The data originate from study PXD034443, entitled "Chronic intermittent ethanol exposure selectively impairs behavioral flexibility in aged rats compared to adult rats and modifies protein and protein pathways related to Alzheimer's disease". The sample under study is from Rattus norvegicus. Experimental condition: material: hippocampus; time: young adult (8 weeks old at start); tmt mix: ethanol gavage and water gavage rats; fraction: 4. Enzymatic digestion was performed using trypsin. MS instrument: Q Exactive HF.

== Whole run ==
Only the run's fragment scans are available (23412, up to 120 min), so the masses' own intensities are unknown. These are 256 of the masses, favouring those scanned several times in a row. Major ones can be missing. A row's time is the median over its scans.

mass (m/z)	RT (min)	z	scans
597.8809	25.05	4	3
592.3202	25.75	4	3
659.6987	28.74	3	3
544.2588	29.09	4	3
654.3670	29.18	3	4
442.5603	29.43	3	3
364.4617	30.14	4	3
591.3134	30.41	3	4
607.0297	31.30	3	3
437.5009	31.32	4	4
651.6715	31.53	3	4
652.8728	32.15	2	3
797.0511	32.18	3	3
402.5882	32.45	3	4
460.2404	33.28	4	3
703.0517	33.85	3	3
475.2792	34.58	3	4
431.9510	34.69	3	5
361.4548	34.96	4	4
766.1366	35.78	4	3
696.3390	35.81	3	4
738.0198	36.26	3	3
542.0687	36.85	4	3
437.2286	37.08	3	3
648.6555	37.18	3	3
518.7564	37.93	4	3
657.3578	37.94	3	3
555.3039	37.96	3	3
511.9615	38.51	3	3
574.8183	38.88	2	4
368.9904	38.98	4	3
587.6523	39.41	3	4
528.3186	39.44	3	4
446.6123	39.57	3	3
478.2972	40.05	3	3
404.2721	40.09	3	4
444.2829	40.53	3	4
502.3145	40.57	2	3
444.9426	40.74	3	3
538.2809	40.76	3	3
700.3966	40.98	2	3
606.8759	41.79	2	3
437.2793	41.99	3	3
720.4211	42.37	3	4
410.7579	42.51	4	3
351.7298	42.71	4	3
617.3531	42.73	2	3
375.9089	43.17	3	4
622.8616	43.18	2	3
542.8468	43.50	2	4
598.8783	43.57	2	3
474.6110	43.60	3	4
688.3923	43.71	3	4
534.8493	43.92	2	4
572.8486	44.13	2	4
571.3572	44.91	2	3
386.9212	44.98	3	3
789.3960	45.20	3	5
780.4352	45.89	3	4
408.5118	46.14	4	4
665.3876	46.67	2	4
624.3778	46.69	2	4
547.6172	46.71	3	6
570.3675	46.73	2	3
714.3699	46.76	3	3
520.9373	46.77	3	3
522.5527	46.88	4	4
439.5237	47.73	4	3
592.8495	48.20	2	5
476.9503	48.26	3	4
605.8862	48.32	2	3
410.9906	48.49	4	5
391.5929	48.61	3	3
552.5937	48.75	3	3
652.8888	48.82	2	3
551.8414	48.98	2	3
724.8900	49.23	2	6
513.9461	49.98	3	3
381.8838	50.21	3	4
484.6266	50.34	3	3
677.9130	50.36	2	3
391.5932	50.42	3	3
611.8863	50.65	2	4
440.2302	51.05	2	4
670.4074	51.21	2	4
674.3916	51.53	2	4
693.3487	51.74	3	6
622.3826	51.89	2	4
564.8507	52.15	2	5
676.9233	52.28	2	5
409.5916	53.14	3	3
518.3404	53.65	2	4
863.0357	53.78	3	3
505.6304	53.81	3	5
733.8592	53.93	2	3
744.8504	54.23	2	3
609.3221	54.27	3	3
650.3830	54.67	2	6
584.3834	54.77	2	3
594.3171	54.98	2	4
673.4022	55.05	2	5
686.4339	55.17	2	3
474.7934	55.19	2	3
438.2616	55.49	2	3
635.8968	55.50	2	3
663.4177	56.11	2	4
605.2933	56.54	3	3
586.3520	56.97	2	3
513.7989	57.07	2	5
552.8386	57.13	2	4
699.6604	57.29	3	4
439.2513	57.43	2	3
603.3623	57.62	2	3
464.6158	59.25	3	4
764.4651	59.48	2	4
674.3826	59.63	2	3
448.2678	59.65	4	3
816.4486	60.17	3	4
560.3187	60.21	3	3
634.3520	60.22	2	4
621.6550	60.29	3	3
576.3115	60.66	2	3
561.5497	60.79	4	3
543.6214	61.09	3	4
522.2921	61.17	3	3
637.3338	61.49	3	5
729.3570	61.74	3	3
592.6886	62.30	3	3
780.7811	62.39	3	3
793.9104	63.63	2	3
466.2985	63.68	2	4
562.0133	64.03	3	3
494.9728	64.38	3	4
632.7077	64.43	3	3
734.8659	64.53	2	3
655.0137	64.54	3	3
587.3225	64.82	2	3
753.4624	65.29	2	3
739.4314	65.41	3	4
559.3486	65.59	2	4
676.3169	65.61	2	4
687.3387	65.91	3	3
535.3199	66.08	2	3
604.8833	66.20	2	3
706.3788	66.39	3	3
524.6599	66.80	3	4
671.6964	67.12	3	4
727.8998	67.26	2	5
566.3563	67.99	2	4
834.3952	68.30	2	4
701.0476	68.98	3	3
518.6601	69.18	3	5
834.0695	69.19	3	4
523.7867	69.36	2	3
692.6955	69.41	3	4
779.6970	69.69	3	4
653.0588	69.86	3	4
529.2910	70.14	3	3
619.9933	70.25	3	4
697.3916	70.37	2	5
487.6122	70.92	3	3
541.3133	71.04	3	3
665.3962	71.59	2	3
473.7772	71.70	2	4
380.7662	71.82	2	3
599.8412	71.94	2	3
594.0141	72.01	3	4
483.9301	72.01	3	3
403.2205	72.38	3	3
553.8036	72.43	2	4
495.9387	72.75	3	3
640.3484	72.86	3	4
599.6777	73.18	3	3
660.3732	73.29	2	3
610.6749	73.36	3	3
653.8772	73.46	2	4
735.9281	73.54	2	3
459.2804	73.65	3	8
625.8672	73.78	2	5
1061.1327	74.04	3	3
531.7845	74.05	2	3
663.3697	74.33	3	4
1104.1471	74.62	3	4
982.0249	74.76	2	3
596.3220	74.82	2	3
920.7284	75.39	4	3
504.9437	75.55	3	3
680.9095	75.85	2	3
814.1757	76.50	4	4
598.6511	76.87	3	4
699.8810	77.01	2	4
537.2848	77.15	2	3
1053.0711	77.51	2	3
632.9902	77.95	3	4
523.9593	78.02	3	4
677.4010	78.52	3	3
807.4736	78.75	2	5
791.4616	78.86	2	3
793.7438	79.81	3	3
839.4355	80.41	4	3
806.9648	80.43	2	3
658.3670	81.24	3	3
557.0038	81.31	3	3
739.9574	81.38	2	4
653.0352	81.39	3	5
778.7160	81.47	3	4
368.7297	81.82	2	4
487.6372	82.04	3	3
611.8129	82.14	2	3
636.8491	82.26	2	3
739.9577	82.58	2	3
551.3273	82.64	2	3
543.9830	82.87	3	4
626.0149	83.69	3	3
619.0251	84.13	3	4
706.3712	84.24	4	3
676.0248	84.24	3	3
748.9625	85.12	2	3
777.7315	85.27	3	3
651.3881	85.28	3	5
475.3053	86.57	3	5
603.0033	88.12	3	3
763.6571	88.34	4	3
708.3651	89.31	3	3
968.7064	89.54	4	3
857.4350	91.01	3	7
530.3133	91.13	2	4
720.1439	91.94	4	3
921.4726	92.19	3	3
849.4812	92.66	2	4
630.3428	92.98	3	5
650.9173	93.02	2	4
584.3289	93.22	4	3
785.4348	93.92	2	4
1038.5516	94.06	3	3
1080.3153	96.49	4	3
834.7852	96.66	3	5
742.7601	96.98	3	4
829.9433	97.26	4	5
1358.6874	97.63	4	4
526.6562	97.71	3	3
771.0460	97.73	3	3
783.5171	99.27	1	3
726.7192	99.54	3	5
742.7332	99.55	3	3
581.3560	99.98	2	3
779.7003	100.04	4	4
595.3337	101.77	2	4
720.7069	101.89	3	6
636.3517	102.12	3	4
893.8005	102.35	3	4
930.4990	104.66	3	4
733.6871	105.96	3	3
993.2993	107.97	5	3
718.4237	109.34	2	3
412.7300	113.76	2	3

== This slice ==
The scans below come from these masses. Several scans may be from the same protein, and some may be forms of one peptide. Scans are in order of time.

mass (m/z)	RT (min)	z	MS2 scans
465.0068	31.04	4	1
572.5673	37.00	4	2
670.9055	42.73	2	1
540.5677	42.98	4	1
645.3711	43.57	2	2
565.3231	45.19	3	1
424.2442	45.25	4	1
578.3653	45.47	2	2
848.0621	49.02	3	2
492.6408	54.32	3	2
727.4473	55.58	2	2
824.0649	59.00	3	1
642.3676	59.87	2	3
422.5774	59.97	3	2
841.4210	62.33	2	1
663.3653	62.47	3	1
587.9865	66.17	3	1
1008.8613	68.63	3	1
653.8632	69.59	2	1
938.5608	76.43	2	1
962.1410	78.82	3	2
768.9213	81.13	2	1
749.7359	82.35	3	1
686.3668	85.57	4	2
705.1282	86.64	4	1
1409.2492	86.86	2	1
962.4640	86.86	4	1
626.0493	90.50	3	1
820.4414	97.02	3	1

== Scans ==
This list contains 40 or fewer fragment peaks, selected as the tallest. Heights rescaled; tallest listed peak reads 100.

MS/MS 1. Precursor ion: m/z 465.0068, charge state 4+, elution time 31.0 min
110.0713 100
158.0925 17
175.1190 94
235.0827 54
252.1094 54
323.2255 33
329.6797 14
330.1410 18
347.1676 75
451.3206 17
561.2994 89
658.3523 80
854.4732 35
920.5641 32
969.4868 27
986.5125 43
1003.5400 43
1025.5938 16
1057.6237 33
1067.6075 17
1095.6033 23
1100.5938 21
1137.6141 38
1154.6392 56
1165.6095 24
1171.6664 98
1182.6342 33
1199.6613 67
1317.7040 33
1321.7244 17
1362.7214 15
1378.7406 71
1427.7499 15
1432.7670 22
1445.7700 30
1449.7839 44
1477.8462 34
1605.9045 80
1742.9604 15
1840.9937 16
Shortlist:
1. (+304.21)-NHQYRPVPTLGDR (99%)
Protein: Glycoprotein m6b (Gpm6b, A0A0G2JZB8)
Fragment matches: 110.0713 (H immonium) | 158.0925 (y1-NH3) | 175.1190 (y1) | 329.6797 (y6^2) | 330.1410 (y3-NH3) | 347.1676 (y3) | 561.2994 (y5) | 658.3523 (y6) | 854.4732 (y8) | 986.5125 (b5-NH3) | 1003.5400 (b5) | 1100.5938 (b6) | 1171.6664 (a7) | 1182.6342 (b7-NH3) | 1199.6613 (b7)

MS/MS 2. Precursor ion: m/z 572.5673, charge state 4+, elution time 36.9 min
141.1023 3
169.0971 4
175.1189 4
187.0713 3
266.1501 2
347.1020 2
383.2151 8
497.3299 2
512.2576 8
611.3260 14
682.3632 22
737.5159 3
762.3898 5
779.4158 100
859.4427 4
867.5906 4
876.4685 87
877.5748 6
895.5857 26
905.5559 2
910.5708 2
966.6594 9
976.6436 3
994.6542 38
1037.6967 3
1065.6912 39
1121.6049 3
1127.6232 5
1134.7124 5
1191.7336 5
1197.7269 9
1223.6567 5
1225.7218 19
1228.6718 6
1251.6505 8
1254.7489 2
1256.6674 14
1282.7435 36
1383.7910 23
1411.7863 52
Shortlist:
1. (+304.21)-K(+304.21)GTVAC(+57.02)GEPPAVEHAR (99%)
Protein: Aggrecan core protein (Acan, P07897)
Fragment matches: 141.1023 (PA-CO internal) | 169.0971 (PA internal) | 175.1189 (y1) | 187.0713 (GE internal) | 266.1501 (PPA internal) | 347.1020 (C(+57.02)GE internal) | 383.2151 (y3) | 512.2576 (y4) | 611.3260 (y5) | 682.3632 (y6) | 737.5159 (b1) | 762.3898 (y7-NH3) | 779.4158 (y7) | 859.4427 (y8-NH3) | 867.5906 (a3) | 876.4685 (y8) | 877.5748 (b3-H2O) | 895.5857 (b3) | 966.6594 (a4) | 976.6436 (b4-H2O) | 994.6542 (b4) | 1037.6967 (a5) | 1065.6912 (b5) | 1197.7269 (a6) | 1225.7218 (b6) | 1254.7489 (a7) | 1282.7435 (b7) | 1383.7910 (a8) | 1411.7863 (b8)

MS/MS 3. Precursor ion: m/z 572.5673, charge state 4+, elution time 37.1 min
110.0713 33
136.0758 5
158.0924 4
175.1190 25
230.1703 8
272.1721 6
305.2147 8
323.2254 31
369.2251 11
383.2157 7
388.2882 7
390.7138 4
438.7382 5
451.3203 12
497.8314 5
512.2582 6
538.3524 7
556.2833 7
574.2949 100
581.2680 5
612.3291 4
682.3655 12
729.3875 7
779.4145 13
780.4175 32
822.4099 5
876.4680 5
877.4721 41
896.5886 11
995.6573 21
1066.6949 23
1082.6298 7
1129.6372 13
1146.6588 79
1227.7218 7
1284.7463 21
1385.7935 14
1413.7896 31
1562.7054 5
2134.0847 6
Same precursor as scan 2 and at about the same time. Shared peaks include scan 2's y1, y3, y4, y6, y7 and y8.
Shortlist:
1. (+304.21)-K(+304.21)GTVAC(+57.02)GEPPAVEHAR (90%)
Protein: Aggrecan core protein (Acan, P07897)
Fragment matches: 110.0713 (H immonium) | 158.0924 (y1-NH3) | 175.1190 (y1) | 305.2147 (tag ion) | 383.2157 (y3) | 438.7382 (y8^2) | 497.8314 (b4^2) | 512.2582 (y4) | 682.3655 (y6) | 779.4145 (y7) | 876.4680 (y8)

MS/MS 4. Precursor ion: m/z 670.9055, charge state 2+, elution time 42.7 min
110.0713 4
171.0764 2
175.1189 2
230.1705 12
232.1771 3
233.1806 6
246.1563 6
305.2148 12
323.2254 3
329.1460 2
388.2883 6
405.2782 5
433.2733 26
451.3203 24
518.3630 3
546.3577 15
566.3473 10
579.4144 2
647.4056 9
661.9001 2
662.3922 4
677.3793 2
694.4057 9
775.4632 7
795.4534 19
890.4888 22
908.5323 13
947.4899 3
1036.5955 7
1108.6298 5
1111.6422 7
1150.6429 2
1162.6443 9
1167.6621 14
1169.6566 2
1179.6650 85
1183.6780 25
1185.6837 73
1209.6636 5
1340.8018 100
Shortlist: none found

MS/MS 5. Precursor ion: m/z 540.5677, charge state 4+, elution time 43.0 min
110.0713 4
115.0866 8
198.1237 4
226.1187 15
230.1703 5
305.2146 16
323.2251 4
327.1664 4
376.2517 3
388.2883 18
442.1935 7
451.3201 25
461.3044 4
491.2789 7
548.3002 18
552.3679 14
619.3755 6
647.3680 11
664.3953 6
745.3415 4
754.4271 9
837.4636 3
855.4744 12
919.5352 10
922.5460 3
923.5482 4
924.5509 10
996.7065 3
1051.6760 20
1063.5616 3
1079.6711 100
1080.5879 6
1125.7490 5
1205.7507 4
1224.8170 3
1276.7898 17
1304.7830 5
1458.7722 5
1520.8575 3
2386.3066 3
Shortlist:
1. (+304.21)-ADGVK(+304.21)PQTN(+0.98)STK(+304.21) (98%)
Protein: Calcium/calmodulin-dependent protein kinase type II subunit beta (Camk2b, P08413)
Fragment matches: 198.1237 (PQ-CO internal) | 226.1187 (PQ internal) | 305.2146 (tag ion) | 327.1664 (PQT internal) | 376.2517 (b1) | 442.1935 (PQTN(+0.98) internal) | 451.3201 (y1) | 491.2789 (b2) | 548.3002 (b3) | 552.3679 (y2) | 619.3755 (a4) | 647.3680 (b4) | 754.4271 (y4) | 837.4636 (y5-H2O) | 855.4744 (y5) | 1051.6760 (a5) | 1063.5616 (y7-NH3) | 1079.6711 (b5) | 1080.5879 (y7) | 1276.7898 (a7) | 1304.7830 (b7) | 1520.8575 (b9)

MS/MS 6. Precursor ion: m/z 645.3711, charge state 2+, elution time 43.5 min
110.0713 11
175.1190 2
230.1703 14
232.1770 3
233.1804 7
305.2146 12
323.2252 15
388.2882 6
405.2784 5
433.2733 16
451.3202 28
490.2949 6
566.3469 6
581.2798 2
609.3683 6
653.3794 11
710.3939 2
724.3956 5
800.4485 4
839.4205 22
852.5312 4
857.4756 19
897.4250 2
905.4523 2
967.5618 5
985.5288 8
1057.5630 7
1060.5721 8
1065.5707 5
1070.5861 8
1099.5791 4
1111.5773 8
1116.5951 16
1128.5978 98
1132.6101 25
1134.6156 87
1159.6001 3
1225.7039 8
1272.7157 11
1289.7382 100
Shortlist:
1. (+304.21)-GAGFSDK(+304.21) (99%)
Protein: Trifunctional enzyme subunit beta, mitochondrial (Hadhb, Q60587)
Fragment matches: 305.2146 (tag ion) | 405.2784 (a2) | 433.2733 (b2) | 451.3202 (y1) | 490.2949 (b3) | 566.3469 (y2) | 653.3794 (y3) | 724.3956 (b5) | 800.4485 (y4) | 839.4205 (b6) | 857.4756 (y5) | 1289.7382 (prec)

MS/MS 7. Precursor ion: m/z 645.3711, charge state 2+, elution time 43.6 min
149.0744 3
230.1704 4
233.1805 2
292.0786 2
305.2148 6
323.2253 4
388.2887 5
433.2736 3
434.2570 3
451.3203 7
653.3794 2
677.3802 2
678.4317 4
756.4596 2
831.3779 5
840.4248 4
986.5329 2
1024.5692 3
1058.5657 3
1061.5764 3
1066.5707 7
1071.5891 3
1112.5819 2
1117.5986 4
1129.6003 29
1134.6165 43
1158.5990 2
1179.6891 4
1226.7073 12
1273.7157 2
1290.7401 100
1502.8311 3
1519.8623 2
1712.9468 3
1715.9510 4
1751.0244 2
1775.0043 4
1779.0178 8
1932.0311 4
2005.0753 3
Shortlist: unknown

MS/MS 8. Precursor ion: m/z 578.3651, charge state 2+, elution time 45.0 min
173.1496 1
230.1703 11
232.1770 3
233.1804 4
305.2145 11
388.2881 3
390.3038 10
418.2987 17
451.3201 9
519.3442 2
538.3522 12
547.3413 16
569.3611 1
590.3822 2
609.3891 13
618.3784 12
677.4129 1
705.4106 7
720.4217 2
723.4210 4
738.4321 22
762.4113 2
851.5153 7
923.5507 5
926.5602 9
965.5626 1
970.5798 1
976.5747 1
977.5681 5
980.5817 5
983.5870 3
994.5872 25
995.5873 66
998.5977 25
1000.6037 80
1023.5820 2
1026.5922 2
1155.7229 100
Shortlist: not identified

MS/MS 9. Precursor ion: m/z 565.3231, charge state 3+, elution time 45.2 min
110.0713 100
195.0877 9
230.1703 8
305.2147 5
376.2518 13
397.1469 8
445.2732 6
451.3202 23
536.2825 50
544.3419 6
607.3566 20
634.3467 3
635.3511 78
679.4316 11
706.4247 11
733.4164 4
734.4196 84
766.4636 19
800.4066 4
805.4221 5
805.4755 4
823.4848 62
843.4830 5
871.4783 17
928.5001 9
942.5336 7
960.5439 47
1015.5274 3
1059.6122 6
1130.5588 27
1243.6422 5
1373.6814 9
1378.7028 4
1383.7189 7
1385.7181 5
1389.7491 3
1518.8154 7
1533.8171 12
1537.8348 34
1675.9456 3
Shortlist:
1. (+304.21)-AC(+57.02)VVHGSDLK(+304.21) (99%)
Protein: Sodium/potassium-transporting ATPase subunit alpha-1 (Atp1a1, P06685) (or a close relative)
Fragment matches: 110.0713 (H immonium) | 195.0877 (HG internal) | 305.2147 (tag ion) | 376.2518 (b1) | 397.1469 (HGSD internal) | 451.3202 (y1) | 536.2825 (b2) | 607.3566 (a3) | 635.3511 (b3) | 679.4316 (y3) | 706.4247 (a4) | 734.4196 (b4) | 766.4636 (y4) | 805.4755 (y5-H2O) | 823.4848 (y5) | 843.4830 (a5) | 871.4783 (b5) | 928.5001 (b6) | 942.5336 (y6-H2O) | 960.5439 (y6) | 1015.5274 (b7) | 1059.6122 (y7) | 1130.5588 (b8) | 1243.6422 (b9)

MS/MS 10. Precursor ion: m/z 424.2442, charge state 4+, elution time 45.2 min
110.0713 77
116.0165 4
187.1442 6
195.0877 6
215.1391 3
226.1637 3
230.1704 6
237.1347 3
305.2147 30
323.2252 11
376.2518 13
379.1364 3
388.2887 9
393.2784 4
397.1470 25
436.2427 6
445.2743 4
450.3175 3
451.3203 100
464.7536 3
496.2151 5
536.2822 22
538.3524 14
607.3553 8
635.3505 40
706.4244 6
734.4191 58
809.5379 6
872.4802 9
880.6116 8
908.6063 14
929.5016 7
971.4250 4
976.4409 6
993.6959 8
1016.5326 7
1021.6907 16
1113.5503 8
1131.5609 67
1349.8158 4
Same neutral mass as scan 9, at another charge and at about the same time. Recurring here: scan 9's b1, b2, b3, b4 and y1.
Shortlist:
1. (+304.21)-AC(+57.02)VVHGSDLK(+304.21) (99%)
Protein: Sodium/potassium-transporting ATPase subunit alpha-1 (Atp1a1, P06685) (or a close relative)
Fragment matches: 110.0713 (H immonium) | 195.0877 (HG internal) | 226.1637 (y1^2) | 237.1347 (VH internal) | 305.2147 (tag ion) | 376.2518 (b1) | 397.1470 (HGSD internal) | 436.2427 (b5^2) | 451.3203 (y1) | 464.7536 (b6^2) | 536.2822 (b2) | 607.3553 (a3) | 635.3505 (b3) | 706.4244 (a4) | 734.4191 (b4)

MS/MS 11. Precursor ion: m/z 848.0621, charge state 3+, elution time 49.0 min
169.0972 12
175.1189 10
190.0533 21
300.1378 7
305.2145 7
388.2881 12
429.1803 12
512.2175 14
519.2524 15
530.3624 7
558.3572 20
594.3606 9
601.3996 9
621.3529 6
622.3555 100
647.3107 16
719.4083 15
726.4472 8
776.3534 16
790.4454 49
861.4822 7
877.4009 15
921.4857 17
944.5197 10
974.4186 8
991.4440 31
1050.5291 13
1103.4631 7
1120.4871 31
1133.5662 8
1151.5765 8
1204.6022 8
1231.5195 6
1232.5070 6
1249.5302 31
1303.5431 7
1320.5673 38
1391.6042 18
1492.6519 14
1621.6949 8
Shortlist:
1. (+42.01)-M(+15.99)K(+304.21)PAMETAAEENTEQSQER (99%)
Protein: Glycoprotein m6b (Gpm6b, A0A0G2JZB8)
Fragment matches: 169.0972 (PA internal) | 175.1189 (y1) | 190.0533 (b1) | 300.1378 (PAM internal) | 305.2145 (tag ion) | 429.1803 (PAME internal) | 519.2524 (y4) | 530.3624 (K(+304.21)P internal) | 558.3572 (b2-CH4SO) | 594.3606 (a2) | 601.3996 (K(+304.21)PA internal) | 622.3555 (b2) | 647.3107 (y5) | 719.4083 (b3) | 726.4472 (b4-CH4SO) | 776.3534 (y6) | 790.4454 (b4) | 877.4009 (y7) | 921.4857 (b5) | 974.4186 (y8-NH3) | 991.4440 (y8) | 1050.5291 (b6) | 1103.4631 (y9-NH3) | 1120.4871 (y9) | 1133.5662 (b7-H2O) | 1151.5765 (b7) | 1204.6022 (b8-H2O) | 1231.5195 (y10-H2O) | 1232.5070 (y10-NH3) | 1249.5302 (y10) | 1303.5431 (y11-NH3) | 1320.5673 (y11) | 1391.6042 (y12) | 1492.6519 (y13) | 1621.6949 (y14)

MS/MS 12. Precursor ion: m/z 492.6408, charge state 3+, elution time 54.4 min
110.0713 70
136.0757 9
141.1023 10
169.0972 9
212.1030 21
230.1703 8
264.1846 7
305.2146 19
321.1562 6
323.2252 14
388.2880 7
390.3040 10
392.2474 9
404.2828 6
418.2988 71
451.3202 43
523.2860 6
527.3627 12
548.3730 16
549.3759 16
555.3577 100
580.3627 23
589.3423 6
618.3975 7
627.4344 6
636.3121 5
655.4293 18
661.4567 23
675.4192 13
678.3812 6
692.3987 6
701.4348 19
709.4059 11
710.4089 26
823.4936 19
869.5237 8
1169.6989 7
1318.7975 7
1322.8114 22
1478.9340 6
Shortlist:
1. (+304.21)-LHVIEEK(+304.21) (95%)
Protein: Threonine--tRNA ligase, mitochondrial (Tars2, Q68FW7)
Fragment matches: 110.0713 (H immonium) | 305.2146 (tag ion) | 390.3040 (a1) | 418.2988 (b1) | 451.3202 (y1) | 527.3627 (a2) | 555.3577 (b2) | 580.3627 (y2) | 709.4059 (y3)

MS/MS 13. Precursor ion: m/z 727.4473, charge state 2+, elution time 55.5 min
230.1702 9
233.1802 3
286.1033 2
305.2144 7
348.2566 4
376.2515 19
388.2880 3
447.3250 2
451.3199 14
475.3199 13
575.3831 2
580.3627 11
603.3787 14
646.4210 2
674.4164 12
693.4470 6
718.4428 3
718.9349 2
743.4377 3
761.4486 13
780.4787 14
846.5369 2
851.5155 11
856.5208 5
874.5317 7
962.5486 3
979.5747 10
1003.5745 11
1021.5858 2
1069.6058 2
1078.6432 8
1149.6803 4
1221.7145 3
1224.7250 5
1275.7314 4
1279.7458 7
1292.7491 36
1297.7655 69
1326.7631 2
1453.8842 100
Shortlist:
1. (+304.21)-AVQASIEK(+304.21) (99%)
Protein: PNKD metallo-beta-lactamase domain containing (Pnkd, D3ZXB0)
Fragment matches: 305.2144 (tag ion) | 348.2566 (a1) | 376.2515 (b1) | 447.3250 (a2) | 451.3199 (y1) | 475.3199 (b2) | 575.3831 (a3) | 580.3627 (y2) | 603.3787 (b3) | 646.4210 (a4) | 674.4164 (b4) | 693.4470 (y3) | 718.4428 (prec-H2O^2) | 718.9349 (prec-NH3^2) | 743.4377 (b5-H2O) | 761.4486 (b5) | 780.4787 (y4) | 846.5369 (a6) | 851.5155 (y5) | 856.5208 (b6-H2O) | 874.5317 (b6) | 962.5486 (y6-NH3) | 979.5747 (y6) | 1003.5745 (b7) | 1078.6432 (y7) | 1453.8842 (prec)

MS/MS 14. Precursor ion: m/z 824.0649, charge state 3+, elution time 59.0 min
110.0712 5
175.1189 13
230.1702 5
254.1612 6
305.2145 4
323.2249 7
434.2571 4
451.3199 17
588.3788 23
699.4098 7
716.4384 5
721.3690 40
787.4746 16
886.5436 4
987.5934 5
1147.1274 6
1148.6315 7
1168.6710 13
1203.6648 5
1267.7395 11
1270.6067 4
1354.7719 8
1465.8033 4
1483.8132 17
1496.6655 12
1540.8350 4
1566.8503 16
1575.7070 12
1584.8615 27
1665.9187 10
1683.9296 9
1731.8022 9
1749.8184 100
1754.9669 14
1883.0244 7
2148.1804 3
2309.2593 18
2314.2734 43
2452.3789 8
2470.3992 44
Shortlist: no peptide assigned

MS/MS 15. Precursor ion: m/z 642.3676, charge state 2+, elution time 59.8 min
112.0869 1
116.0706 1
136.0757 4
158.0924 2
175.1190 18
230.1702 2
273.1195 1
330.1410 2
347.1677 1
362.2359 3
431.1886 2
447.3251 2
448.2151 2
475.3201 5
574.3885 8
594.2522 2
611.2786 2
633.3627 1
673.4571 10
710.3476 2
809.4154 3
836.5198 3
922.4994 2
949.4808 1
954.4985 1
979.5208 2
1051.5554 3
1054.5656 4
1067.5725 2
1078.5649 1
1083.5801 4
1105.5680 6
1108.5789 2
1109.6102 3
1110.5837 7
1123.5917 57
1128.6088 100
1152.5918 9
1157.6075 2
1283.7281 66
Shortlist:
1. (+304.21)-GIVVYTGDR (99%)
Protein: Sodium/potassium-transporting ATPase subunit alpha-1 (Atp1a1, P06685)
Fragment matches: 112.0869 (R-NH3 immonium) | 136.0757 (Y immonium) | 158.0924 (y1-NH3) | 175.1190 (y1) | 273.1195 (y2-NH3) | 330.1410 (y3-NH3) | 347.1677 (y3) | 362.2359 (b1) | 431.1886 (y4-NH3) | 447.3251 (a2) | 448.2151 (y4) | 475.3201 (b2) | 574.3885 (b3) | 594.2522 (y5-NH3) | 611.2786 (y5) | 633.3627 (prec-H2O^2) | 673.4571 (b4) | 710.3476 (y6) | 809.4154 (y7) | 836.5198 (b5) | 922.4994 (y8) | 1109.6102 (b8) | 1283.7281 (prec)

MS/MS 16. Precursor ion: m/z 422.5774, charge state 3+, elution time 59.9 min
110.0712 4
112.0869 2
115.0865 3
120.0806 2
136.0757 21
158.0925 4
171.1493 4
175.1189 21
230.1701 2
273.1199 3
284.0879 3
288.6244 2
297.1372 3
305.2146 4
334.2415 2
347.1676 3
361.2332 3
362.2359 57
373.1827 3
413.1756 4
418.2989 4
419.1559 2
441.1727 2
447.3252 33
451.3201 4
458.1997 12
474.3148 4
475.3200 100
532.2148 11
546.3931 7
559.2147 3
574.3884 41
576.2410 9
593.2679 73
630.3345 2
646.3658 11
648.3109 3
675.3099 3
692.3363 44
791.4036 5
Against scan 15, this peptide measures about 18.01 Da lighter. The peaks in common include that scan's b1, b2, b3, y1 and y3. Moved by the same mass: that scan's y5 to 593.2679, y6 to 692.3363, y7 to 791.4036.
Shortlist:
1. (+304.21)-GIVVYT(-18.01)GDR (90%)
Protein: Sodium/potassium-transporting ATPase subunit alpha-1 (Atp1a1, P06685)
Fragment matches: 112.0869 (R-NH3 immonium) | 136.0757 (Y immonium) | 158.0925 (y1-NH3) | 175.1189 (y1) | 273.1199 (y2-NH3) | 288.6244 (y5-NH3^2) | 297.1372 (y5^2) | 305.2146 (tag ion) | 334.2415 (a1) | 347.1676 (y3) | 362.2359 (b1) | 413.1756 (y4-NH3) | 419.1559 (YT(-18.01)GD internal) | 447.3252 (a2) | 475.3200 (b2) | 546.3931 (a3) | 574.3884 (b3) | 576.2410 (y5-NH3) | 593.2679 (y5) | 675.3099 (y6-NH3) | 692.3363 (y6) | 791.4036 (y7)

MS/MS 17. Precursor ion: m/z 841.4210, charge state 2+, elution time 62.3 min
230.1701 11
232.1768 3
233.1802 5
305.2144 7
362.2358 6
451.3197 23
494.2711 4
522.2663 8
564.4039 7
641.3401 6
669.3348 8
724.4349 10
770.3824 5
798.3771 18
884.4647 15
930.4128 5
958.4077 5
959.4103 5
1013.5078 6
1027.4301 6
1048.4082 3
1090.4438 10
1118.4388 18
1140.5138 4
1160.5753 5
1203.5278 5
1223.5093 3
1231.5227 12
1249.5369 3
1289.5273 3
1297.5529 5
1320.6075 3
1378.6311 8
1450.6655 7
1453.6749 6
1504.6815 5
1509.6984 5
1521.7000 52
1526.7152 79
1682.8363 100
Shortlist:
1. (+304.21)-GC(+57.02)FEC(+57.02)C(+57.02)IK(+304.21) (99%)
Protein: Glycoprotein m6b (Gpm6b, A0A0G2JZB8) (or a close relative)
Fragment matches: 305.2144 (tag ion) | 362.2358 (b1) | 451.3197 (y1) | 494.2711 (a2) | 522.2663 (b2) | 564.4039 (y2) | 641.3401 (a3) | 669.3348 (b3) | 724.4349 (y3) | 770.3824 (a4) | 798.3771 (b4) | 884.4647 (y4) | 930.4128 (a5) | 958.4077 (b5) | 959.4103 (b5 13C) | 1013.5078 (y5) | 1090.4438 (a6) | 1118.4388 (b6) | 1160.5753 (y6) | 1203.5278 (a7) | 1231.5227 (b7) | 1320.6075 (y7)

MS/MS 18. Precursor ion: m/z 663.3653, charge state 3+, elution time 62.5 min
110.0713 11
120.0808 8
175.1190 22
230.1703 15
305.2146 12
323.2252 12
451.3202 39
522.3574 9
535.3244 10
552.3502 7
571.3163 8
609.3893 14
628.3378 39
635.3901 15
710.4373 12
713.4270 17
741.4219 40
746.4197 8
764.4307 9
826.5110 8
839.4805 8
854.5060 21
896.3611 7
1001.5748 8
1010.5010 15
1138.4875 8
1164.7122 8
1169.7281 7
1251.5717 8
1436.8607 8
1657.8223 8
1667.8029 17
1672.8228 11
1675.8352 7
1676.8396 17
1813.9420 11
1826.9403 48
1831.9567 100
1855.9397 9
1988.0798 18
Shortlist:
1. (+304.21)-K(+304.21)IIETENMMDR (90%)
Protein: Armadillo repeat-containing protein 8 (Armc8, F1M943)
Fragment matches: 175.1190 (y1) | 305.2146 (tag ion) | 896.3611 (y7) | 1138.4875 (y9) | 1251.5717 (y10) | 1436.8607 (b7) | 1988.0798 (prec)
Probably mixed in: (+304.21)-EHGLIFM(+15.99)ETSAK(+304.21)/3 at m/z 663.03, with 451.3202 (y1) | 522.3574 (y2) | 571.3163 (b2) | 609.3893 (y3) | 628.3378 (b3) | 710.4373 (y4) | 741.4219 (b4) | 839.4805 (y5) | 854.5060 (b5) | 1001.5748 (b6)

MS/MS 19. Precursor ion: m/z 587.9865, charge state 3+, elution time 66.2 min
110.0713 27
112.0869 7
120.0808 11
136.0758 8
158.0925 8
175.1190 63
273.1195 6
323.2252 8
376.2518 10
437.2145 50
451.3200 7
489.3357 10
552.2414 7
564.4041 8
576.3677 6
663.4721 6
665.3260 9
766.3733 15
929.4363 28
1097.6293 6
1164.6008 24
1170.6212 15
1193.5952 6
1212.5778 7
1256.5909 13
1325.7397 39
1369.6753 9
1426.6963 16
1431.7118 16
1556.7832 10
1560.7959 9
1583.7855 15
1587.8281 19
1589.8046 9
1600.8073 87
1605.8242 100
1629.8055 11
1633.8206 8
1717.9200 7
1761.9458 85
Shortlist:
1. (+304.21)-AISTRYTLDFDR (99%)
Protein: Aggrecan core protein (Acan, P07897)
Fragment matches: 112.0869 (R-NH3 immonium) | 120.0808 (F immonium) | 136.0758 (Y immonium) | 158.0925 (y1-NH3) | 175.1190 (y1) | 273.1195 (y2-NH3) | 376.2518 (b1) | 437.2145 (y3) | 489.3357 (b2) | 552.2414 (y4) | 576.3677 (b3) | 665.3260 (y5) | 766.3733 (y6) | 929.4363 (y7) | 1097.6293 (b7) | 1256.5909 (y10-NH3) | 1325.7397 (b9) | 1369.6753 (y11-NH3) | 1587.8281 (b11) | 1761.9458 (prec)

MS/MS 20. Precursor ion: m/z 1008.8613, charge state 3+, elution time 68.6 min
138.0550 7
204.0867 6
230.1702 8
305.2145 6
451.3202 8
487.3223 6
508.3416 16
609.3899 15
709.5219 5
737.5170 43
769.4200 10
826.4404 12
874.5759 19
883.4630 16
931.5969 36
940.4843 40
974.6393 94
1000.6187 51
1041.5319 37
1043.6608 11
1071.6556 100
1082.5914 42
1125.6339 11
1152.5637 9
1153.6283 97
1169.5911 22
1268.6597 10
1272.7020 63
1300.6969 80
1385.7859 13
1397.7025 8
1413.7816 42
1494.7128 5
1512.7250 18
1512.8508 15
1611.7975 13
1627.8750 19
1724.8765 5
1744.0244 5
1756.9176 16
Shortlist:
1. (+304.21)-K(+304.21)HGC(+47.98)AFLVDEVQTGGGC(+57.02)TGK(+304.21) (90%)
Protein: 4-aminobutyrate aminotransferase, mitochondrial (Abat, P50554)
Fragment matches: 305.2145 (tag ion) | 451.3202 (y1) | 508.3416 (y2) | 609.3899 (y3) | 709.5219 (a1) | 737.5170 (b1) | 769.4200 (y4) | 826.4404 (y5) | 874.5759 (b2) | 883.4630 (y6) | 931.5969 (b3) | 940.4843 (y7) | 1041.5319 (y8) | 1082.5914 (b4) | 1125.6339 (a5) | 1152.5637 (y9-NH3) | 1153.6283 (b5) | 1169.5911 (y9) | 1268.6597 (y10) | 1272.7020 (a6) | 1300.6969 (b6) | 1385.7859 (a7) | 1397.7025 (y11) | 1413.7816 (b7) | 1494.7128 (y12-H2O) | 1512.7250 (y12) | 1512.8508 (b8) | 1611.7975 (y13) | 1627.8750 (b9) | 1724.8765 (y14) | 1756.9176 (b10)

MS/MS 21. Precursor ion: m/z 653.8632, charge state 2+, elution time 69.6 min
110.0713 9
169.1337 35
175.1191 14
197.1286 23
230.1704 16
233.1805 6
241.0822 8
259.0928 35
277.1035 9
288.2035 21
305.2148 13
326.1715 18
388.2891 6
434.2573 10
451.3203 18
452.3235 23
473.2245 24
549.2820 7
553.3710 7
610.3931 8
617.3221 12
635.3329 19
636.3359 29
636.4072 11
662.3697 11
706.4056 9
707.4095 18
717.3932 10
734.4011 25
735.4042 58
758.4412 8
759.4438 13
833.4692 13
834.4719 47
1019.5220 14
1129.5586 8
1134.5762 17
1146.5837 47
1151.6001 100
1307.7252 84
Shortlist:
1. (+304.21)-EDLVEEIR (90%)
Protein: Histidine--tRNA ligase, cytoplasmic (Hars1, Q4QQV4)
Fragment matches: 175.1191 (y1) | 288.2035 (y2) | 305.2148 (tag ion) | 434.2573 (b1) | 549.2820 (b2) | 662.3697 (b3) | 758.4412 (y6) | 1019.5220 (b6)

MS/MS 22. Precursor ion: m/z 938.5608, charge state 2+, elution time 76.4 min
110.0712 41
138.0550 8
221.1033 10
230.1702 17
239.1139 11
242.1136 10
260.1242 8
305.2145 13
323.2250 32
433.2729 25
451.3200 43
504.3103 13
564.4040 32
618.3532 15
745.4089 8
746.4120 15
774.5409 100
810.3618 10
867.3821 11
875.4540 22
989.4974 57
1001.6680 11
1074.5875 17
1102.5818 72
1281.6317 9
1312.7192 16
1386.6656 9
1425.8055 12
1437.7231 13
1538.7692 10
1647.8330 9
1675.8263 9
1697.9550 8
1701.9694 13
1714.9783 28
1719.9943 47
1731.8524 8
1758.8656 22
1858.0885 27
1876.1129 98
Shortlist:
1. (+304.21)-QANQENLPILK(+304.21) (99%)
Protein: Sodium/potassium-transporting ATPase subunit alpha-1 (Atp1a1, P06685)
Fragment matches: 305.2145 (tag ion) | 433.2729 (b1) | 451.3200 (y1) | 504.3103 (b2) | 564.4040 (y2) | 618.3532 (b3) | 746.4120 (b4) | 774.5409 (y4) | 875.4540 (b5) | 989.4974 (b6) | 1001.6680 (y6) | 1074.5875 (a7) | 1102.5818 (b7) | 1312.7192 (b9) | 1425.8055 (b10) | 1876.1129 (prec)

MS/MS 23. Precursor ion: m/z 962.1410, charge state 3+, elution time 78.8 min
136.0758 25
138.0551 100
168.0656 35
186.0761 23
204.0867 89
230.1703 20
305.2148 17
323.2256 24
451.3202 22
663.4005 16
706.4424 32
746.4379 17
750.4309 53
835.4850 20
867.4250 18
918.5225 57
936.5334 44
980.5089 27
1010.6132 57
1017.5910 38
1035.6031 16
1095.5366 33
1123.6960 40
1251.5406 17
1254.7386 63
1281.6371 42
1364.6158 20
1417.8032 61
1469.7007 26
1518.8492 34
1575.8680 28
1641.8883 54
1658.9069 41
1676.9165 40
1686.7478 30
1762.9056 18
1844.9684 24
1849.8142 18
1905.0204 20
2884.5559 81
Shortlist:
1. (+304.21)-VTGTTATVYGC(+57.02)GMSVDLC(+57.02)QGPHLR (90%)
Protein: Threonine--tRNA ligase, mitochondrial (Tars2, Q68FW7)
Fragment matches: 136.0758 (Y immonium) | 305.2148 (tag ion) | 663.4005 (b4) | 746.4379 (b5-H2O) | 835.4850 (b6) | 867.4250 (y7) | 918.5225 (b7-H2O) | 936.5334 (b7) | 980.5089 (y8) | 1017.5910 (b8-H2O) | 1035.6031 (b8) | 1095.5366 (y9) | 1281.6371 (y11) | 1469.7007 (y13) | 1686.7478 (y15) | 1849.8142 (y16)

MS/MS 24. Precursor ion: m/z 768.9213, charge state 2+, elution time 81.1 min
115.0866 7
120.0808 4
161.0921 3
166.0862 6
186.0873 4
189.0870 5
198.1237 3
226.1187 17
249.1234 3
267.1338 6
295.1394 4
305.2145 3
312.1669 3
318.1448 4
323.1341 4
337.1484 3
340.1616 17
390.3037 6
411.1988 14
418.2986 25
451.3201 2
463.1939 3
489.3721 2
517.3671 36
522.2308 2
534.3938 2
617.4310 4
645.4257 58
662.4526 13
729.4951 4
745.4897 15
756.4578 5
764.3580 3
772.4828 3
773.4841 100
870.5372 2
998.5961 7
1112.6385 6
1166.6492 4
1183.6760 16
Shortlist:
1. (+304.21)-LVQQPQNASTF (99%)
Protein: 4-aminobutyrate aminotransferase, mitochondrial (Abat, P50554)
Fragment matches: 120.0808 (F immonium) | 161.0921 (ST-CO internal) | 166.0862 (y1) | 186.0873 (NA internal) | 189.0870 (ST internal) | 198.1237 (QP-CO internal) | 226.1187 (QP internal) | 249.1234 (y2-H2O) | 267.1338 (y2) | 305.2145 (tag ion) | 340.1616 (PQN internal) | 390.3037 (a1) | 411.1988 (PQNA internal) | 418.2986 (b1) | 489.3721 (a2) | 517.3671 (b2) | 617.4310 (a3) | 645.4257 (b3) | 745.4897 (a4) | 756.4578 (b4-NH3) | 764.3580 (y7) | 773.4841 (b4) | 870.5372 (b5) | 998.5961 (b6) | 1112.6385 (b7) | 1166.6492 (b8-NH3) | 1183.6760 (b8)

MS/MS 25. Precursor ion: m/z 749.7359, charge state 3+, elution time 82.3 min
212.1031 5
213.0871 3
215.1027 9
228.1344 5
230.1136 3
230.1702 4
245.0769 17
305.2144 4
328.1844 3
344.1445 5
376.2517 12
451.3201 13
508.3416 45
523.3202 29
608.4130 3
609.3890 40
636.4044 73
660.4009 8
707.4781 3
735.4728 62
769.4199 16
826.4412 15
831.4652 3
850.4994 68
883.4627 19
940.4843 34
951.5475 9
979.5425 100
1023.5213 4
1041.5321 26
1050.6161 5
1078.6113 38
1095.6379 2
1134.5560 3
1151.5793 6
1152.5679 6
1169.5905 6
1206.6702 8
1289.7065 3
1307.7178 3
Relative to scan 20, this peptide measures about 777.38 Da lighter. Shared peaks include that scan's y2, y3, y4, y5, y6, y7, y8 and y9. Shifted by that mass: scan 20's b5 to 376.2517 (b1 here), b6 to 523.3202 (b2 here), b7 to 636.4044 (b3 here), b8 to 735.4728 (b4 here), b9 to 850.4994 (b5 here).
Shortlist:
1. (+304.21)-AFLVDEVQTGGGC(+57.02)TGK(+304.21) (99%)
Protein: 4-aminobutyrate aminotransferase, mitochondrial (Abat, P50554)
Fragment matches: 212.1031 (QT-H2O internal) | 215.1027 (VD internal) | 228.1344 (VQ internal) | 230.1136 (QT internal) | 245.0769 (DE internal) | 305.2144 (tag ion) | 328.1844 (LVD internal) | 344.1445 (VDE internal) | 376.2517 (b1) | 451.3201 (y1) | 508.3416 (y2) | 523.3202 (b2) | 608.4130 (a3) | 609.3890 (y3) | 636.4044 (b3) | 707.4781 (a4) | 735.4728 (b4) | 769.4199 (y4) | 826.4412 (y5) | 850.4994 (b5) | 883.4627 (y6) | 940.4843 (y7) | 951.5475 (a6) | 979.5425 (b6) | 1023.5213 (y8-H2O) | 1041.5321 (y8) | 1050.6161 (a7) | 1078.6113 (b7) | 1151.5793 (y9-H2O) | 1152.5679 (y9-NH3) | 1169.5905 (y9) | 1206.6702 (b8) | 1289.7065 (b9-H2O) | 1307.7178 (b9)

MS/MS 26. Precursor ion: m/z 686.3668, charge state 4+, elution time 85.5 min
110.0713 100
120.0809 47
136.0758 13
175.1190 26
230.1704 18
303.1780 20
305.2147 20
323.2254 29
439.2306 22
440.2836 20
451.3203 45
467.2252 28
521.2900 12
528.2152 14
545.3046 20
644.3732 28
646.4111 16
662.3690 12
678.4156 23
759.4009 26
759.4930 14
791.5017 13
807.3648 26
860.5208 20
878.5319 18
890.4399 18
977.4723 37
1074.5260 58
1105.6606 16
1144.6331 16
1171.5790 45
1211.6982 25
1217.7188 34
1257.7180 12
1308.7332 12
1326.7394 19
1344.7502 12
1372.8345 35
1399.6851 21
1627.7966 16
Shortlist:
1. (+304.21)-TDLHPIYISVQPPSMDVLEQR (99%)
Protein: Guanylate kinase (Guk1, A6HEY0)
Fragment matches: 110.0713 (H immonium) | 136.0758 (Y immonium) | 175.1190 (y1) | 303.1780 (y2) | 305.2147 (tag ion) | 521.2900 (b2) | 528.2152 (PPSMD internal) | 545.3046 (y4) | 644.3732 (y5) | 759.4009 (y6) | 890.4399 (y7) | 977.4723 (y8) | 1074.5260 (y9) | 1144.6331 (b7) | 1171.5790 (y10) | 1257.7180 (b8) | 1326.7394 (b9-H2O) | 1344.7502 (b9)

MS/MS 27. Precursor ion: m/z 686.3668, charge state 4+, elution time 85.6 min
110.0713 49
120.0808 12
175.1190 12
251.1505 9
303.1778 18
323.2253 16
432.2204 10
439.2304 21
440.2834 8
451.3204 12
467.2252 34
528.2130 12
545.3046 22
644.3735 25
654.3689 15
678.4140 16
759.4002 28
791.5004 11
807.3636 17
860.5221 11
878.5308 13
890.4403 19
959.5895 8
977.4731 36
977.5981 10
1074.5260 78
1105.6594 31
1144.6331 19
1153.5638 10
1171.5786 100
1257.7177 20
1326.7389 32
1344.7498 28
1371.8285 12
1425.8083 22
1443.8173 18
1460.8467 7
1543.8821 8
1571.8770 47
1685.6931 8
Same precursor as scan 26 and at about the same time. Shared peaks include that scan's y2, y4, y5, y6, y7, y8, y9 and y10.
Shortlist:
1. (+304.21)-TDLHPIYISVQPPSMDVLEQR (99%)
Protein: Guanylate kinase (Guk1, A6HEY0)
Fragment matches: 110.0713 (H immonium) | 175.1190 (y1) | 251.1505 (LH internal) | 303.1778 (y2) | 432.2204 (y3) | 528.2130 (PPSMD internal) | 545.3046 (y4) | 644.3735 (y5) | 759.4002 (y6) | 890.4403 (y7) | 977.4731 (y8) | 1074.5260 (y9) | 1144.6331 (b7) | 1153.5638 (y10-H2O) | 1171.5786 (y10) | 1257.7177 (b8) | 1326.7389 (b9-H2O) | 1344.7498 (b9) | 1425.8083 (b10-H2O) | 1443.8173 (b10) | 1543.8821 (a11) | 1571.8770 (b11)

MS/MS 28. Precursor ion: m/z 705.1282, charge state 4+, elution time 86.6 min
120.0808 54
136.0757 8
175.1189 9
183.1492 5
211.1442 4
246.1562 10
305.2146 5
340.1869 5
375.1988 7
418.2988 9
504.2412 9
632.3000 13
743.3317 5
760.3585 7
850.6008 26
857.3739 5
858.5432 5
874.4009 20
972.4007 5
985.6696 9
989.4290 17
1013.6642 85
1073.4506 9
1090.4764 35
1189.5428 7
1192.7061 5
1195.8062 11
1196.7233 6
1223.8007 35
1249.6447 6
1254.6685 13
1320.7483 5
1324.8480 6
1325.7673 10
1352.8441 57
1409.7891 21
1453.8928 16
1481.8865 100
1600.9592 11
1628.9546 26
Shortlist:
1. (+304.21)-LK(+304.21)YPLEEFVTDNQQEEAR (99%)
Protein: 4-aminobutyrate aminotransferase, mitochondrial (Abat, P50554)
Fragment matches: 120.0808 (F immonium) | 136.0757 (Y immonium) | 175.1189 (y1) | 183.1492 (PL-CO internal) | 211.1442 (PL internal) | 246.1562 (y2) | 305.2146 (tag ion) | 340.1869 (PLE internal) | 375.1988 (y3) | 418.2988 (b1) | 504.2412 (y4) | 632.3000 (y5) | 743.3317 (y6-NH3) | 760.3585 (y6) | 850.6008 (b2) | 857.3739 (y7-NH3) | 874.4009 (y7) | 972.4007 (y8-NH3) | 985.6696 (a3) | 989.4290 (y8) | 1013.6642 (b3) | 1073.4506 (y9-NH3) | 1090.4764 (y9) | 1189.5428 (y10) | 1195.8062 (a5) | 1223.8007 (b5) | 1324.8480 (a6) | 1352.8441 (b6) | 1453.8928 (a7) | 1481.8865 (b7) | 1600.9592 (a8) | 1628.9546 (b8)

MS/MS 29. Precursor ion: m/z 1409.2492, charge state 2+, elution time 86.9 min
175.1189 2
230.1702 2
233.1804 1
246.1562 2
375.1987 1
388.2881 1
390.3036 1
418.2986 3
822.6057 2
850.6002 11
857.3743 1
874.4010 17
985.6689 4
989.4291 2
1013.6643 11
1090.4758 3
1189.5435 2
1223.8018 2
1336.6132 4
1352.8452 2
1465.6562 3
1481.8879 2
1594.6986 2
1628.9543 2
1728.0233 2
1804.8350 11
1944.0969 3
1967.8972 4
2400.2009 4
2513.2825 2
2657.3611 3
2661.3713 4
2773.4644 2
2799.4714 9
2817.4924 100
Same neutral mass as scan 28, at another charge and at about the same time. Recurring here: that scan's b8, y1, y2, y3, y7, y8, y9 and y10.
Shortlist:
1. (+304.21)-LK(+304.21)YPLEEFVTDNQQEEAR (99%)
Protein: 4-aminobutyrate aminotransferase, mitochondrial (Abat, P50554)
Fragment matches: 175.1189 (y1) | 246.1562 (y2) | 375.1987 (y3) | 390.3036 (a1) | 418.2986 (b1) | 822.6057 (a2) | 850.6002 (b2) | 857.3743 (y7-NH3) | 874.4010 (y7) | 985.6689 (a3) | 989.4291 (y8) | 1013.6643 (b3) | 1090.4758 (y9) | 1189.5435 (y10) | 1223.8018 (b5) | 1336.6132 (y11) | 1352.8452 (b6) | 1465.6562 (y12) | 1481.8879 (b7) | 1594.6986 (y13) | 1628.9543 (b8) | 1728.0233 (b9) | 1804.8350 (y15) | 1944.0969 (b11) | 1967.8972 (y16) | 2400.2009 (y17) | 2817.4924 (prec)

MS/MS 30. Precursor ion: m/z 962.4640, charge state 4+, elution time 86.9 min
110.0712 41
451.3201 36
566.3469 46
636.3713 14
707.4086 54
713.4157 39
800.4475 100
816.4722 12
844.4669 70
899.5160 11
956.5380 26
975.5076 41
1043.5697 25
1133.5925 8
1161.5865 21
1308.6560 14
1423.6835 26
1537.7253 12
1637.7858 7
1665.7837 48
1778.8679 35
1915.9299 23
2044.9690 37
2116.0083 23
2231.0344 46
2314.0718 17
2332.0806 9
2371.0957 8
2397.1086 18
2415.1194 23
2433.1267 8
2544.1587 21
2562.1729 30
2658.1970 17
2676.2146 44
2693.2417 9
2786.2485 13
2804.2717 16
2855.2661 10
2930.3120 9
Shortlist:
1. (+304.21)-MTVAHMWFDNQIHEADTTENQSGVSFDK(+304.21) (99%)
Protein: Sodium/potassium-transporting ATPase subunit alpha-1 (Atp1a1, P06685)
Fragment matches: 110.0712 (H immonium) | 451.3201 (y1) | 566.3469 (y2) | 636.3713 (b3) | 707.4086 (b4) | 713.4157 (y3) | 800.4475 (y4) | 816.4722 (a5) | 844.4669 (b5) | 899.5160 (y5) | 956.5380 (y6) | 975.5076 (b6) | 1043.5697 (y7) | 1133.5925 (a7) | 1161.5865 (b7) | 1308.6560 (b8) | 1423.6835 (b9) | 1537.7253 (b10) | 1637.7858 (a11) | 1665.7837 (b11) | 1778.8679 (b12) | 1915.9299 (b13) | 2044.9690 (b14) | 2116.0083 (b15) | 2231.0344 (b16) | 2314.0718 (b17-H2O) | 2332.0806 (b17) | 2415.1194 (b18-H2O) | 2433.1267 (b18) | 2544.1587 (b19-H2O) | 2562.1729 (b19) | 2658.1970 (b20-H2O) | 2676.2146 (b20) | 2786.2485 (b21-H2O) | 2804.2717 (b21) | 2930.3120 (b23-H2O)

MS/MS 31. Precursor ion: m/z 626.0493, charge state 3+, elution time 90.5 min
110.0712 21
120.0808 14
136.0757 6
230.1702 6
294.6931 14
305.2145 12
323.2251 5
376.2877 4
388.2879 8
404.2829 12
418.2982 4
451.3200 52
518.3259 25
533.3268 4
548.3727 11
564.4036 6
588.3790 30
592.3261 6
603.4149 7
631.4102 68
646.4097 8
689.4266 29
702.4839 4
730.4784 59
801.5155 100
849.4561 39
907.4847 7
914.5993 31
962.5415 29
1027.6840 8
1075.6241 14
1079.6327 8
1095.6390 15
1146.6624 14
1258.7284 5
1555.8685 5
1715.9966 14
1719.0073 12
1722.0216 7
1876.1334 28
Shortlist:
1. (+304.21)-VNLVAILC(+57.02)THK(+304.21) (99%)
Protein: PNKD metallo-beta-lactamase domain containing (Pnkd, D3ZXB0)
Fragment matches: 110.0712 (H immonium) | 294.6931 (y2^2) | 305.2145 (tag ion) | 376.2877 (a1) | 404.2829 (b1) | 451.3200 (y1) | 518.3259 (b2) | 588.3790 (y2) | 603.4149 (a3) | 631.4102 (b3) | 689.4266 (y3) | 702.4839 (a4) | 730.4784 (b4) | 801.5155 (b5) | 849.4561 (y4) | 914.5993 (b6) | 962.5415 (y5) | 1027.6840 (b7) | 1075.6241 (y6) | 1146.6624 (y7) | 1876.1334 (prec)

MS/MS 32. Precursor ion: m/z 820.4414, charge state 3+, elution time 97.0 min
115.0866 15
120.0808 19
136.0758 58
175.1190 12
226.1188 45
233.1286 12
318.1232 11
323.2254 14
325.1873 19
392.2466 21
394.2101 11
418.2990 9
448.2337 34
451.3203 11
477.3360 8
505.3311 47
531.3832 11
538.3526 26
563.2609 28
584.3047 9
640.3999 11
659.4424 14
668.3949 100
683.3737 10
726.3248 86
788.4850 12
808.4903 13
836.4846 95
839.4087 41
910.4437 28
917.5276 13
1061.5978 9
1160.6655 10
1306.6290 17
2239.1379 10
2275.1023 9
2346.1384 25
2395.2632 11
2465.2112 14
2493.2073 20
Shortlist:
1. (+304.21)-LLQEENC(+57.02)DIFQNLSK(+304.21) (90%)
Protein: 3',5'-cyclic-AMP phosphodiesterase 4A (Pde4a, P54748)
Fragment matches: 120.0808 (F immonium) | 418.2990 (b1) | 451.3203 (y1) | 531.3832 (b2) | 538.3526 (y2) | 659.4424 (b3) | 788.4850 (b4) | 917.5276 (b5) | 1306.6290 (b8)

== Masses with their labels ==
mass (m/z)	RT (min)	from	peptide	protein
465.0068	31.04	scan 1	(+304.21)-NHQYRPVPTLGDR	Gpm6b
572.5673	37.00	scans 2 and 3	(+304.21)-K(+304.21)GTVAC(+57.02)GEPPAVEHAR	Acan
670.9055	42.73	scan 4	not assigned	-
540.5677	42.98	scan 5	(+304.21)-ADGVK(+304.21)PQTN(+0.98)STK(+304.21)	Camk2b
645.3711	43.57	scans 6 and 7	(+304.21)-GAGFSDK(+304.21)	Hadhb
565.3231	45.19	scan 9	(+304.21)-AC(+57.02)VVHGSDLK(+304.21)	Atp1a1 (or a close relative)
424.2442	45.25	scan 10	(+304.21)-AC(+57.02)VVHGSDLK(+304.21)	Atp1a1 (or a close relative)
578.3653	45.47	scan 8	not assigned	-
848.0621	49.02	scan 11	(+42.01)-M(+15.99)K(+304.21)PAMETAAEENTEQSQER	Gpm6b
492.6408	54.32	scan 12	(+304.21)-LHVIEEK(+304.21)	Tars2
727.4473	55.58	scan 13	(+304.21)-AVQASIEK(+304.21)	Pnkd
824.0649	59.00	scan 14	not assigned	-
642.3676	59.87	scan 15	(+304.21)-GIVVYTGDR	Atp1a1
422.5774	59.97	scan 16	(+304.21)-GIVVYT(-18.01)GDR	Atp1a1
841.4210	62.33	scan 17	(+304.21)-GC(+57.02)FEC(+57.02)C(+57.02)IK(+304.21)	Gpm6b (or a close relative)
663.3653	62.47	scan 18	(+304.21)-K(+304.21)IIETENMMDR	Armc8
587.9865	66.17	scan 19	(+304.21)-AISTRYTLDFDR	Acan
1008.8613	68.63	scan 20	(+304.21)-K(+304.21)HGC(+47.98)AFLVDEVQTGGGC(+57.02)TGK(+304.21)	Abat
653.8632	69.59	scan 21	(+304.21)-EDLVEEIR	Hars1
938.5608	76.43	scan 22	(+304.21)-QANQENLPILK(+304.21)	Atp1a1
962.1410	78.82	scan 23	(+304.21)-VTGTTATVYGC(+57.02)GMSVDLC(+57.02)QGPHLR	Tars2
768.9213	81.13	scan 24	(+304.21)-LVQQPQNASTF	Abat
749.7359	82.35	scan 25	(+304.21)-AFLVDEVQTGGGC(+57.02)TGK(+304.21)	Abat
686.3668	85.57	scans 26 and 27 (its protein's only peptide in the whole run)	(+304.21)-TDLHPIYISVQPPSMDVLEQR	Guk1 (rests on one peptide)
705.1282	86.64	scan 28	(+304.21)-LK(+304.21)YPLEEFVTDNQQEEAR	Abat
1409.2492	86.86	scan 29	(+304.21)-LK(+304.21)YPLEEFVTDNQQEEAR	Abat
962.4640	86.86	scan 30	(+304.21)-MTVAHMWFDNQIHEADTTENQSGVSFDK(+304.21)	Atp1a1
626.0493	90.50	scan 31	(+304.21)-VNLVAILC(+57.02)THK(+304.21)	Pnkd
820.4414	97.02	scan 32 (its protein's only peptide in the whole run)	(+304.21)-LLQEENC(+57.02)DIFQNLSK(+304.21)	Pde4a (rests on one peptide)

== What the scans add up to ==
- Scans 1, 11 and 17: 3 peptides of Glycoprotein m6b (Gpm6b, A0A0G2JZB8). These scans cover residues 1-19, 41-53 and 61-68 of its 328 residues. 1 of the peptides could also come from a close relative.
- Scans 2, 3 and 19: 2 peptides of Aggrecan core protein (Acan, P07897). These scans cover residues 159-170 and 2036-2051 of its 2124 residues.
- Scans 9, 10, 15, 16, 22 and 30: 4 peptides of Sodium/potassium-transporting ATPase subunit alpha-1 (Atp1a1, P06685). These scans cover residues 256-264, 386-413, 434-444 and 662-671 of its 1023 residues. 1 of the peptides could also come from a close relative.
- Scans 12 and 23: 2 peptides of Threonine--tRNA ligase, mitochondrial (Tars2, Q68FW7). These scans cover residues 221-251 of its 723 residues.
- Scans 13 and 31: 2 peptides of PNKD metallo-beta-lactamase domain containing (Pnkd, D3ZXB0). These scans cover residues 192-199 and 202-212 of its 424 residues.
- Scans 20, 24, 25, 28 and 29: 4 peptides of 4-aminobutyrate aminotransferase, mitochondrial (Abat, P50554). These scans cover residues 115-125, 251-268 and 318-337 of its 500 residues.